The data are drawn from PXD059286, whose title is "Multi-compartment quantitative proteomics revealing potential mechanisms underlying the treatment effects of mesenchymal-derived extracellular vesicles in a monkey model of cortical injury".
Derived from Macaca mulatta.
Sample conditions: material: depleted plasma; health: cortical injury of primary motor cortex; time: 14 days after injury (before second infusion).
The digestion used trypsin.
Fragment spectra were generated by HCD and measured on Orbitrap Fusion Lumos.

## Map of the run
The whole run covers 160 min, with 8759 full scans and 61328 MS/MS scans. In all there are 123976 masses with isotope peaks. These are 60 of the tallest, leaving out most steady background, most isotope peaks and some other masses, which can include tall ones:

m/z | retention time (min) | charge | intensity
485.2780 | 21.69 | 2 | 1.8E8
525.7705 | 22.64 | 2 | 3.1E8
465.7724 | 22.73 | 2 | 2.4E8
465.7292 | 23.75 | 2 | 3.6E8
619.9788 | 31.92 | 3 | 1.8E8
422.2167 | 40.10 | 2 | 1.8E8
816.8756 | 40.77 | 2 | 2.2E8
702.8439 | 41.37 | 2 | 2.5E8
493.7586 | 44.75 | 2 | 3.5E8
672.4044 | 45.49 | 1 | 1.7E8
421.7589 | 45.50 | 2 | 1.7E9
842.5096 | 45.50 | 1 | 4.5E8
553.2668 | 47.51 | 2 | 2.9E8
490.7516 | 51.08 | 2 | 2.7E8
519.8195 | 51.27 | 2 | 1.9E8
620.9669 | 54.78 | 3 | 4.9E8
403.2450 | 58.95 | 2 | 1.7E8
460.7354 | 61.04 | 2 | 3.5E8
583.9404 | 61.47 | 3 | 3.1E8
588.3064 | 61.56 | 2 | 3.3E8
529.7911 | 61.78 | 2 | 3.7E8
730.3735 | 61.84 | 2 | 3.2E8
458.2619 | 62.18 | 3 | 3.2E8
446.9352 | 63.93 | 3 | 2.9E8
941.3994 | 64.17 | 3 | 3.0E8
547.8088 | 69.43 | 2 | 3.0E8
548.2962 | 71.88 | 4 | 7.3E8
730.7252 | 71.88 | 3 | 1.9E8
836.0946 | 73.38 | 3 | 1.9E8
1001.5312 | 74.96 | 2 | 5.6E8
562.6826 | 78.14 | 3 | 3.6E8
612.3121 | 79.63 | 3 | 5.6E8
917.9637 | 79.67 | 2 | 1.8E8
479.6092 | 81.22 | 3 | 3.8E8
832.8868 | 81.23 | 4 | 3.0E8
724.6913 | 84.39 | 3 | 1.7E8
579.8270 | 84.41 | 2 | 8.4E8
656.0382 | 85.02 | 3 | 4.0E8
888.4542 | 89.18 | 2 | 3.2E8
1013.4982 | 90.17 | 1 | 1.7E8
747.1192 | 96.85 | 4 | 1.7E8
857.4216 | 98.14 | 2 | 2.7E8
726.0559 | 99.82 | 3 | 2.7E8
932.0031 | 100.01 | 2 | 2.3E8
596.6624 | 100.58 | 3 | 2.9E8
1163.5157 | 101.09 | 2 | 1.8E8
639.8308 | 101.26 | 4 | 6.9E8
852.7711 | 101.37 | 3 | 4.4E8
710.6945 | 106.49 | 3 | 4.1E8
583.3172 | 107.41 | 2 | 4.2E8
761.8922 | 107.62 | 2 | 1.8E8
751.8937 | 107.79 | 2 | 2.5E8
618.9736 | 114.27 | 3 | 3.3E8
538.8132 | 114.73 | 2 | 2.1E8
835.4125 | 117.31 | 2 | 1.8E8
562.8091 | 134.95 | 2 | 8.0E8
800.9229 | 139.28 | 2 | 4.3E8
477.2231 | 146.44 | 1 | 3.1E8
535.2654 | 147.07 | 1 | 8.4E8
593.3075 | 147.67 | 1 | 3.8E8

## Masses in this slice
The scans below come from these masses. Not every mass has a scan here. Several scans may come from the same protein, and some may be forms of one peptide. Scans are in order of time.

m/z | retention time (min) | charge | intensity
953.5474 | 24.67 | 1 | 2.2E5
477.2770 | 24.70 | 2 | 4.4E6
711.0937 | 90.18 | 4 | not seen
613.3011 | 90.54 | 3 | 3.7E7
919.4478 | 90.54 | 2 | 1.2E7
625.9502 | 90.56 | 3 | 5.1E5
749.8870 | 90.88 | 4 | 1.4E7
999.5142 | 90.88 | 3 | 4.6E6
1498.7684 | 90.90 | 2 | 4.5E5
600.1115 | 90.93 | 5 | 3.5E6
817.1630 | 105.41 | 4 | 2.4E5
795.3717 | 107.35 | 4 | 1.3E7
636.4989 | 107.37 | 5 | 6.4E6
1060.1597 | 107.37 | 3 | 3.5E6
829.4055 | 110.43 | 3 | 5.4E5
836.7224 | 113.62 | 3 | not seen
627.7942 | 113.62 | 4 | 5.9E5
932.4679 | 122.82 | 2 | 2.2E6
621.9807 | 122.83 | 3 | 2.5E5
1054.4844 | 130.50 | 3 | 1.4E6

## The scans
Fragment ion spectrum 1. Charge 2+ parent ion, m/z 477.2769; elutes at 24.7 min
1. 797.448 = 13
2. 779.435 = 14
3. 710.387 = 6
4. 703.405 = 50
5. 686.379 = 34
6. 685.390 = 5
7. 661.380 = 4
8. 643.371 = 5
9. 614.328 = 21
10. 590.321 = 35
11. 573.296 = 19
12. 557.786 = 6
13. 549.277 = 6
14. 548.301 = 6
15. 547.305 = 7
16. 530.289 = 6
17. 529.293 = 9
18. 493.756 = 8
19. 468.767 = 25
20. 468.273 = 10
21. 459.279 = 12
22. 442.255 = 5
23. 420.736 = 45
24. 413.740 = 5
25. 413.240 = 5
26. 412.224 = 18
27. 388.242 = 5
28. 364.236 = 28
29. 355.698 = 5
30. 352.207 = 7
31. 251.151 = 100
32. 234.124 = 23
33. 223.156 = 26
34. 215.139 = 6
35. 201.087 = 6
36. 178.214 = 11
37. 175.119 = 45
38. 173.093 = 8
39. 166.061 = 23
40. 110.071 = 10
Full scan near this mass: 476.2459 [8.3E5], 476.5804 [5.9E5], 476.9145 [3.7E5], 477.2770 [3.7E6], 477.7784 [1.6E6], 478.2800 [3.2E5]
Peptide matches:
1. LHIMAGRR [confident]
Peak identities:
110.07	imm. H
175.12	y1
223.16	a2
251.15	b2
352.21	y6 2+
364.24	b3
388.24	y3
412.22	y7-NH3 2+
420.74	y7 2+
442.26	y4-NH3
459.28	y4
468.27	parent-H2O 2+
468.77	parent-NH3 2+
548.30	b5-H2O
573.30	y5-NH3
590.32	y5
686.38	y6-NH3
703.41	y6
779.44	b7

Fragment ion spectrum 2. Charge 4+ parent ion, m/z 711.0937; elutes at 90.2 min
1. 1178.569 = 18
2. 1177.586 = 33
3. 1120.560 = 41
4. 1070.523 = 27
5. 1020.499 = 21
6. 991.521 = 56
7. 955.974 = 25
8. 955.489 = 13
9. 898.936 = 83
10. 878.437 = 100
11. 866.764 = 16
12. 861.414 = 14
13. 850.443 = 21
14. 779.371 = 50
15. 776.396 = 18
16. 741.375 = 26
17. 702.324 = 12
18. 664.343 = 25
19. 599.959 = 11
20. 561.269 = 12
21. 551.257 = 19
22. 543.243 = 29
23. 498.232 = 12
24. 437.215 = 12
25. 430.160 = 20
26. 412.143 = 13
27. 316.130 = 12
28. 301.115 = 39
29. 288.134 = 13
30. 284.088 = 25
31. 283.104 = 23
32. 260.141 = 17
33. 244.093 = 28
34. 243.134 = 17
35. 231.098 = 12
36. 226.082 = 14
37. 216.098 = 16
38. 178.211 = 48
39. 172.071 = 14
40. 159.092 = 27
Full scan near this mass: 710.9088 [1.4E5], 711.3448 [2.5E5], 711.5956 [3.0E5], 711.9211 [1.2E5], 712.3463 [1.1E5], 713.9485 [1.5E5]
Peptide matches:
1. SGAQATWTELPW(diox)PHEKVDGALC(cam)VEK [tentative]
Peak identities:
159.09	imm. W
216.10	b3
244.09	internal DGA
437.22	y8-H2O 2+
498.23	b6-H2O
702.32	b7
741.38	y13 2+
776.40	y7
898.94	y15 2+
1070.52	y18 2+

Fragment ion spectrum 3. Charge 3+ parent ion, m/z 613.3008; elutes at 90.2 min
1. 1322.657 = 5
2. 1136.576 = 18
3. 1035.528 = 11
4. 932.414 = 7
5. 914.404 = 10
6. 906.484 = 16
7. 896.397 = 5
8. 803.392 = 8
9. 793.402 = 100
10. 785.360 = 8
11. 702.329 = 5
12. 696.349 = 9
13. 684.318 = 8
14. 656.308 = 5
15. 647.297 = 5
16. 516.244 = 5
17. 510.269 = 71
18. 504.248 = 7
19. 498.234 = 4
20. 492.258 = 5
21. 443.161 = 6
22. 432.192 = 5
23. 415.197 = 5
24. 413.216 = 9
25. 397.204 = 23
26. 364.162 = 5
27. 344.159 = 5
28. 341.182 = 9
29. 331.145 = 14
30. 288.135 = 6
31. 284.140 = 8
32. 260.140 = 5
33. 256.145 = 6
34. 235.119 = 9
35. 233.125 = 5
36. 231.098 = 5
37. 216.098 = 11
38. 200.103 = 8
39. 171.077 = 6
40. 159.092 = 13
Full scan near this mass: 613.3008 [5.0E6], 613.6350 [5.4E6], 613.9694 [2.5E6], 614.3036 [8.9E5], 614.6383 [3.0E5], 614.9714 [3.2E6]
Peptide matches:
1. SGAQATWTELPWPHEK [confident]
Peak identities:
159.09	imm. W
200.10	internal AQ
216.10	b3
231.10	internal TE
235.12	internal PH
256.15	internal PW-CO
260.14	internal TW-CO
284.14	internal PW
288.14	internal TW
344.16	b4
364.16	internal PHE
397.20	y6 2+
413.22	y3
415.20	b5
492.26	y4-H2O
498.23	b6-H2O
510.27	y4
516.24	b6
647.30	internal PWPHE
684.32	b7-H2O
696.35	y5
702.33	b7
785.36	b8-H2O
793.40	y6
803.39	y13-NH3 2+
906.48	y7
914.40	b9-H2O
932.41	b9
1035.53	y8
1136.58	y9
1322.66	y10

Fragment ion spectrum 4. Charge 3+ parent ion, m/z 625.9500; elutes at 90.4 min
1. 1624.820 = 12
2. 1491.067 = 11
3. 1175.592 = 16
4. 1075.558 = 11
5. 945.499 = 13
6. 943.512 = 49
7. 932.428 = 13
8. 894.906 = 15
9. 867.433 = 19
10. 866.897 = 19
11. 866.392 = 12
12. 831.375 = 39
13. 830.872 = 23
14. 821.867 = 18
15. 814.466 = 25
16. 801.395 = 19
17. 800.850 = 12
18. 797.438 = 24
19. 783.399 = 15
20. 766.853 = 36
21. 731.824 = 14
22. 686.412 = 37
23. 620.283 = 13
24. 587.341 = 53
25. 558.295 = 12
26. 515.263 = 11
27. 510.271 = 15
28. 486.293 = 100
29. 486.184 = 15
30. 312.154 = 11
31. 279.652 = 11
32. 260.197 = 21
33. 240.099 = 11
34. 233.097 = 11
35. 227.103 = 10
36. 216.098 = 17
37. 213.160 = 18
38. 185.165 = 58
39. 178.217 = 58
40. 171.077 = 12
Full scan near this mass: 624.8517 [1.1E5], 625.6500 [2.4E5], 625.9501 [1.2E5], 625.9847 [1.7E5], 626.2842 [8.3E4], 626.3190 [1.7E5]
Peptide matches:
1. SGAQATWTELPWPHEK with a calcium ion in place of two protons (+37.947 Da); the site is not settled [tentative]
Peak identities:
216.10	b3
510.27	y4
620.28	parent-NH3 3+
766.85	y12 2+
800.85	b14 2+
821.87	y13-H2O 2+
830.87	y13 2+
831.38	y13 2+ iso1
866.39	y14 2+
866.90	y14 2+ iso1
894.91	y15 2+

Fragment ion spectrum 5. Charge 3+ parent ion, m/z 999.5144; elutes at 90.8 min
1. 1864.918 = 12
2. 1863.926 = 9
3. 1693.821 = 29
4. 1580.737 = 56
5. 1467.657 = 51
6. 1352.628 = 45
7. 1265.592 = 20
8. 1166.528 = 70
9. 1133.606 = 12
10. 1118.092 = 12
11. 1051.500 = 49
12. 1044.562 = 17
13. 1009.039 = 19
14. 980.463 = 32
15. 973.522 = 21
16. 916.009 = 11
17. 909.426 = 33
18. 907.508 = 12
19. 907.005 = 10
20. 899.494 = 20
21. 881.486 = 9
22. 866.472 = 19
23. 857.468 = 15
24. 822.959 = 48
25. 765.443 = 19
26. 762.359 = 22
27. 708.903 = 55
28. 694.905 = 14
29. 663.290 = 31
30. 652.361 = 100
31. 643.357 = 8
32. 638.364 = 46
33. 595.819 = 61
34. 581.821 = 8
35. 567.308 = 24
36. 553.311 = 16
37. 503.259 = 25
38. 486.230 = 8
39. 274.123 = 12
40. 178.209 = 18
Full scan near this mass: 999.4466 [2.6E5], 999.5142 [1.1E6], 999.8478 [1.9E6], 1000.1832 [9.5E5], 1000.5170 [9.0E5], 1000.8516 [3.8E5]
Peptide matches:
1. RLEKEVGSPHGIILDSVDAAFVC(cam)PGSSR [confident]
Peak identities:
486.23	y5-NH3
503.26	y5
567.31	b10 2+
595.82	b11 2+
638.36	b5-H2O
643.36	b12-H2O 2+
652.36	b12 2+
663.29	y6
708.90	b13 2+
762.36	y7
765.44	b14 2+
822.96	b15 2+
857.47	b16-H2O 2+
866.47	b16 2+
881.49	b8-H2O
899.49	b8
907.01	b17-H2O 2+
907.51	b17-H2O 2+ iso1
909.43	y8
916.01	b17 2+
973.52	b18 2+
980.46	y9
1009.04	b19 2+
1044.56	b20 2+
1051.50	y10
1118.09	b21 2+
1133.61	b10
1166.53	y11
1265.59	y12
1352.63	y13
1467.66	y14
1580.74	y15
1693.82	y16
1863.93	y18
1864.92	y18 iso1

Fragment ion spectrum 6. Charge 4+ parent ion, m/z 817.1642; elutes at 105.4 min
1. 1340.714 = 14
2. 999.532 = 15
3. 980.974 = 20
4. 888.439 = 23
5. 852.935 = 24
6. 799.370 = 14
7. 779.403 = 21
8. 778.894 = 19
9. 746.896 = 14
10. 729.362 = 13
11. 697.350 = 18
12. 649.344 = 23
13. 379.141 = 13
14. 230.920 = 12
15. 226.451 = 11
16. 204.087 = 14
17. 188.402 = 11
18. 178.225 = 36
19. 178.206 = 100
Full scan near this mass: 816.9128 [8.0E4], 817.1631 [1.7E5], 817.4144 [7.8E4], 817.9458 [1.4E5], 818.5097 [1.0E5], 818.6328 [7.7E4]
Peptide matches:
1. EVGSPHGIILDSVDAAFVC(cam)PGSSRLHIM(ox)AGR as its M+1 isotope [doubtful]
2. EVGSPHGIILDSVDAAFVC(cam)P(ox)GSSRLHIMAGR as its M+1 isotope [doubtful]
Peak identities (top candidate):
649.34	y12 2+
729.36	y13 2+
746.90	y14-CH4SO 2+
778.89	y14 2+
779.40	y14 2+ iso1
980.97	y18 2+

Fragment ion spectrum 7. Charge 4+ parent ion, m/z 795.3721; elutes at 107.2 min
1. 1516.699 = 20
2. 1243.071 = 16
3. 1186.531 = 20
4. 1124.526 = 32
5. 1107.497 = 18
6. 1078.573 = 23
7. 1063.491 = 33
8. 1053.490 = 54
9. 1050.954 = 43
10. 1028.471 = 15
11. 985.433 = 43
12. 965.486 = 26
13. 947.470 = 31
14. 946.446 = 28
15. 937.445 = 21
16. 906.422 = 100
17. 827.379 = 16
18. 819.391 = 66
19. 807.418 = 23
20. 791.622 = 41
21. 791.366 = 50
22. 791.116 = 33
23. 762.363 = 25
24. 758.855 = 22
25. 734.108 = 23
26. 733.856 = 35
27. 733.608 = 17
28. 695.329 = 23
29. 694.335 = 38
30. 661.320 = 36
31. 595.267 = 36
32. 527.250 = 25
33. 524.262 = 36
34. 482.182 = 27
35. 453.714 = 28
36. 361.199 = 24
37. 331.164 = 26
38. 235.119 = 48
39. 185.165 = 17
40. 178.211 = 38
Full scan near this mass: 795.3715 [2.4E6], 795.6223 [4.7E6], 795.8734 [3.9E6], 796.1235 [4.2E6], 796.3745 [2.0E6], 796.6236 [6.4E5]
Peptide matches:
1. C(cam)SPHLVLSALMSDNHGATYAFSGTHYWR [confident]
Peak identities:
235.12	internal PH
331.16	y4 2+
361.20	y2
453.71	y7 2+
482.18	b4
524.26	y3
527.25	y8 2+
595.27	b5
661.32	y4
694.34	b6
733.61	y26 4+
733.86	y26 4+ iso1
734.11	y26 4+ iso2
758.86	y13 2+
762.36	y5
791.12	parent-NH3 4+
791.37	parent-NH3 4+ iso1
791.62	parent-NH3 4+ iso2
807.42	b7
819.39	y6
827.38	y14 2+
906.42	y7
937.45	b18-H2O 2+
946.45	b18 2+
947.47	b9-H2O
965.49	b9
985.43	y17 2+
1050.95	y18 2+
1053.49	y8
1063.49	b20 2+
1078.57	b10
1107.50	y19 2+
1124.53	y9
1186.53	y21 2+
1243.07	y22 2+
1516.70	y13

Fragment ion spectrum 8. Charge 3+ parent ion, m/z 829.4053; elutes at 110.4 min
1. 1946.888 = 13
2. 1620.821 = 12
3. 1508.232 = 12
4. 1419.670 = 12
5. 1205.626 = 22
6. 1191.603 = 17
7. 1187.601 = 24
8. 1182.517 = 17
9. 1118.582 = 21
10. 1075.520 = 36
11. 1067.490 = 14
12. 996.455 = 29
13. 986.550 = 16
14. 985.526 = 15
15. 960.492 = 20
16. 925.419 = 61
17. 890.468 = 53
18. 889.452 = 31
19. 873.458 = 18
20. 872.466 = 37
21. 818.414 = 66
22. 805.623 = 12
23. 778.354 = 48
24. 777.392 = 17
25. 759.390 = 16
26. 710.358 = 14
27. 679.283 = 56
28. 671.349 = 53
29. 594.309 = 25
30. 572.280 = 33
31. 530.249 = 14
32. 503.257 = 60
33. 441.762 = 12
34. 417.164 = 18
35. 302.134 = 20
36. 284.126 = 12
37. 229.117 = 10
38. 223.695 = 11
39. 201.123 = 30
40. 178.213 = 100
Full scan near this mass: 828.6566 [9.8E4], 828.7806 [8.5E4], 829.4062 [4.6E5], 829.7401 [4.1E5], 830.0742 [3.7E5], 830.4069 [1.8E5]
Peptide matches:
1. EVGSPHGIILDSVDAAFVC(cam)P(ox)GSSR [doubtful]
Peak identities:
201.12	a2
229.12	b2
284.13	internal DSV-H2O
302.13	internal DSV
417.16	internal DSVD
594.31	b12-H2O 2+
679.28	y6
710.36	b14 2+
777.39	b8
778.35	y7
872.47	b9-H2O
890.47	b9
925.42	y8
996.46	y9
1067.49	y10
1118.58	b11
1182.52	y11
1187.60	b12-H2O
1205.63	b12

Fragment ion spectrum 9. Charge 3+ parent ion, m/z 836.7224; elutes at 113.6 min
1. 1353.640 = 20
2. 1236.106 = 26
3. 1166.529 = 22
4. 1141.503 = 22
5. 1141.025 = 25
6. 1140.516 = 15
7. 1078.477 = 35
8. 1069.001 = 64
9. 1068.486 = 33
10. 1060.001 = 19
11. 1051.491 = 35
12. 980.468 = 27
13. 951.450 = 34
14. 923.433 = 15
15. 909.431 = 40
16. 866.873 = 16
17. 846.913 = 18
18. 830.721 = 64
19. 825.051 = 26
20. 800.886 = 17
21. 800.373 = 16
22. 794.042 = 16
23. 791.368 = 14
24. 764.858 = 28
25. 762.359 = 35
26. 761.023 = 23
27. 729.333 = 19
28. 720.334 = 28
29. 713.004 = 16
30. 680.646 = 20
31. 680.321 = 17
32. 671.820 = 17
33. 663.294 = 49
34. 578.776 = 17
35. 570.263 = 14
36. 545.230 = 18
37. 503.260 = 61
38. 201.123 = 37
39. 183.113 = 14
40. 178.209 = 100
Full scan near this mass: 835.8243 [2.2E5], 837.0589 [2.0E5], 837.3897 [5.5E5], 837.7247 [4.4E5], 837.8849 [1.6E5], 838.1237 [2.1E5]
Peptide matches:
1. EVGSPHGIILDSVDAAFVC(cam)PGSSR with a calcium ion in place of two protons (+37.947 Da); the site is not settled [tentative]
Peak identities:
201.12	a2
503.26	y5
578.78	b11 2+
663.29	y6
671.82	b13 2+
720.33	b14-H2O 2+
729.33	b14 2+
762.36	y7
764.86	b15 2+
791.37	b16-H2O 2+
800.37	b16 2+
830.72	parent-H2O 3+
909.43	y8
923.43	b18 2+
951.45	y18 2+
980.47	y9
1051.49	y10
1060.00	y20-NH3 2+
1068.49	y20 2+
1140.52	y22 2+
1141.03	y22 2+ iso1
1166.53	y11

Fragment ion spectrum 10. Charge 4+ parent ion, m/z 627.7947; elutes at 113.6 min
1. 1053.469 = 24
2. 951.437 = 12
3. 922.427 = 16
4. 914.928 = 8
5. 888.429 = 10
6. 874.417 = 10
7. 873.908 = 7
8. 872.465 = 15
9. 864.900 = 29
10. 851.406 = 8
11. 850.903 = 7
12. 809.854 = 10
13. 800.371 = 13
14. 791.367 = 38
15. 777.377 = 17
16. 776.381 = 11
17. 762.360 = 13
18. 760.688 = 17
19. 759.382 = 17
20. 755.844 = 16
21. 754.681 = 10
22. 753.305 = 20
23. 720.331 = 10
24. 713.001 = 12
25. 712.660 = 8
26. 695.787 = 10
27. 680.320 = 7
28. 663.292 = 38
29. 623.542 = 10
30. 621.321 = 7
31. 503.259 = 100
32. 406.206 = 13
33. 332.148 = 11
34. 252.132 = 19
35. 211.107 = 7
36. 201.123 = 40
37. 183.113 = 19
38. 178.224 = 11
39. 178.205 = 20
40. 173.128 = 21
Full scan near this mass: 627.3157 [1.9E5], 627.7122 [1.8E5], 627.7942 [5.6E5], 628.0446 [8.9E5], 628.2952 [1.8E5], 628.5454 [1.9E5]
Relative to scan 5, this peptide measures about 488.37 Da lighter. Shared peaks include scan 5's y5, y6 and y7. Shifted by that mass, divided by the ion's charge: scan 5's b20 2+ to 800.37 (b16 2+ here), b21 2+ to 873.91 (b17 2+ here).
Peptide matches:
1. EVGSPHGIILDSVDAAFVC(cam)PGSSR plus a potassium ion in place of a proton (+37.956 Da), site not determined [fairly confident]
Peak identities:
201.12	a2
211.11	b2-H2O
252.13	y5 2+
332.15	y6 2+
406.21	y4
503.26	y5
623.54	parent-NH3 4+
663.29	y6
680.32	y19 3+
695.79	y13 2+
712.66	y20 3+
713.00	y20 3+ iso1
720.33	b14-H2O 2+
753.31	y14 2+
755.84	b15-H2O 2+
759.38	b8-H2O
760.69	y22 3+
762.36	y7
777.38	b8
791.37	b16-H2O 2+
800.37	b16 2+
809.85	y15 2+
864.90	b17-H2O 2+
872.47	b9-H2O
873.91	b17 2+
874.42	b17 2+ iso1
951.44	y18 2+

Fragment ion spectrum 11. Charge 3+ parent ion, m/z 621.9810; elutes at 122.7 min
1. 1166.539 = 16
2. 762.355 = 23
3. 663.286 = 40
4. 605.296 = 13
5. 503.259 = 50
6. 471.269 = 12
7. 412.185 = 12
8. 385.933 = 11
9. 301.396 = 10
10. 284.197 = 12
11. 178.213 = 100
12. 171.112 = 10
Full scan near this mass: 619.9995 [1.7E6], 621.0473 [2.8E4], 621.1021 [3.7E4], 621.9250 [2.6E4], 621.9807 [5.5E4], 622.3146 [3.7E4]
Against scan 5, this peptide measures about 1132.60 Da lighter. The peaks in common include that scan's y5, y6, y7 and y11.
Peptide matches:
1. GIILDSVDAAFVC(cam)PGSSR [fairly confident]
Peak identities:
171.11	b2
284.20	b3
503.26	y5
663.29	y6
762.36	y7
1166.54	y11

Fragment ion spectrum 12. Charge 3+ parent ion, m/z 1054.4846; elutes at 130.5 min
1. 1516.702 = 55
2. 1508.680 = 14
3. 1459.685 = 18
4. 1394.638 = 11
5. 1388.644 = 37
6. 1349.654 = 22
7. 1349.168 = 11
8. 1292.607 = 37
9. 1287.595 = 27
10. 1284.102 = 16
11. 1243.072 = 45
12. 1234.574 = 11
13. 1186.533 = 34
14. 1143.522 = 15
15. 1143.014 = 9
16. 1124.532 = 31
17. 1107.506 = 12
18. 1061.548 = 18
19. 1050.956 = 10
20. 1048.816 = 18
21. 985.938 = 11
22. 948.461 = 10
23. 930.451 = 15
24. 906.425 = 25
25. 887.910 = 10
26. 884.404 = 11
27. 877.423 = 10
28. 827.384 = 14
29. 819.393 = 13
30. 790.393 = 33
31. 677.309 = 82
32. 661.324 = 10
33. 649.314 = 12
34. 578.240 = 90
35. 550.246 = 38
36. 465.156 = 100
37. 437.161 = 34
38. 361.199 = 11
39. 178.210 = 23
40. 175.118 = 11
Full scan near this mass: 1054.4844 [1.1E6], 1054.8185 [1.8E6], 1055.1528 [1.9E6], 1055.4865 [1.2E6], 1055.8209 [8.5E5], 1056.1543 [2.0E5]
Compared with scan 7, this peptide measures about 17.03 Da lighter. Shared peaks include scan 7's y7, y9, y13, y14 2+, y18 2+, y19 2+, y21 2+ and y22 2+. Moved by the same mass: that scan's b4 to 465.16, b5 to 578.24, b6 to 677.31, b7 to 790.39, b9 to 948.46.
Peptide matches:
1. C(pyrocam)SPHLVLSALMSDNHGATYAFSGTHYWR [leaning]
Peak identities:
175.12	y1
361.20	y2
437.16	a4
465.16	b4
550.25	a5
578.24	b5
649.31	a6
661.32	y4
677.31	b6
790.39	b7
819.39	y6
827.38	y14 2+
877.42	b8
884.40	y15 2+
906.43	y7
930.45	b9-H2O
948.46	b9
1048.82	parent-NH3 3+
1050.96	y18 2+
1061.55	b10
1107.51	y19 2+
1124.53	y9
1143.01	y20 2+
1143.52	y20 2+ iso1
1186.53	y21 2+
1243.07	y22 2+
1284.10	y23-NH3 2+
1287.60	y10
1292.61	y23 2+
1388.64	y11
1394.64	b13
1459.69	y12
1508.68	b14
1516.70	y13

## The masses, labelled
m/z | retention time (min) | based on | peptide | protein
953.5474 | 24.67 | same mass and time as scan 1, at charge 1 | LHIMAGRR | Hemopexin (G7NE15)
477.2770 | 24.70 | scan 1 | LHIMAGRR | Hemopexin (G7NE15)
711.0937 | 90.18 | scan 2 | SGAQATWTELPW(diox)PHEKVDGALC(cam)VEK (only a guess) | Hemopexin (G7NE15), if the peptide is right
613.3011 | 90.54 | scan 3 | SGAQATWTELPWPHEK | Hemopexin (G7NE15)
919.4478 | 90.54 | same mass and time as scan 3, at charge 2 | SGAQATWTELPWPHEK | Hemopexin (G7NE15)
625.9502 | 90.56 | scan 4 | SGAQATWTELPWPHEK with a calcium ion in place of two protons (+37.947 Da); the site is not settled (only a guess) | Hemopexin (G7NE15), if the peptide is right
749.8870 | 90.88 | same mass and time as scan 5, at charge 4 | RLEKEVGSPHGIILDSVDAAFVC(cam)PGSSR | Hemopexin (G7NE15)
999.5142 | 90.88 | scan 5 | RLEKEVGSPHGIILDSVDAAFVC(cam)PGSSR | Hemopexin (G7NE15)
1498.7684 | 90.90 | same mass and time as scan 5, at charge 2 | RLEKEVGSPHGIILDSVDAAFVC(cam)PGSSR | Hemopexin (G7NE15)
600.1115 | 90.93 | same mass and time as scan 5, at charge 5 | RLEKEVGSPHGIILDSVDAAFVC(cam)PGSSR | Hemopexin (G7NE15)
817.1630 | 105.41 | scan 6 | EVGSPHGIILDSVDAAFVC(cam)PGSSRLHIM(ox)AGR as its M+1 isotope (only a guess) | Hemopexin (G7NE15), if the peptide is right
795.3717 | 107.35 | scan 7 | C(cam)SPHLVLSALMSDNHGATYAFSGTHYWR | Hemopexin (G7NE15)
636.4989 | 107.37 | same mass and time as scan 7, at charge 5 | C(cam)SPHLVLSALMSDNHGATYAFSGTHYWR | Hemopexin (G7NE15)
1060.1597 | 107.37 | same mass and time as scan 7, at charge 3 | C(cam)SPHLVLSALMSDNHGATYAFSGTHYWR | Hemopexin (G7NE15)
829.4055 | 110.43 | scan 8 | EVGSPHGIILDSVDAAFVC(cam)P(ox)GSSR (only a guess) | Hemopexin (G7NE15), if the peptide is right
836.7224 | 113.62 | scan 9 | EVGSPHGIILDSVDAAFVC(cam)PGSSR and a calcium ion in place of two protons (+37.947 Da), position not fixed by the fragments (only a guess) | Hemopexin (G7NE15), if the peptide is right
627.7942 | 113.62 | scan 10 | EVGSPHGIILDSVDAAFVC(cam)PGSSR and a potassium ion in place of a proton (+37.956 Da), position not fixed by the fragments | Hemopexin (G7NE15)
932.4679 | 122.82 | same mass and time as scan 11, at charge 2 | GIILDSVDAAFVC(cam)PGSSR | Hemopexin (G7NE15)
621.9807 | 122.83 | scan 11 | GIILDSVDAAFVC(cam)PGSSR | Hemopexin (G7NE15)
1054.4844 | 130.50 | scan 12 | C(pyrocam)SPHLVLSALMSDNHGATYAFSGTHYWR (uncertain) | Hemopexin (G7NE15), if the peptide is right

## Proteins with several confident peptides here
- Scans 1, 3, 5, 7, 10 and 11: 6 peptides of Hemopexin (EGK_06541, G7NE15). These scans cover residues 257-284, 344-379 and 387-402 of its 462 residues. Scans 2, 4, 6, 8, 9 and 12 may belong here too.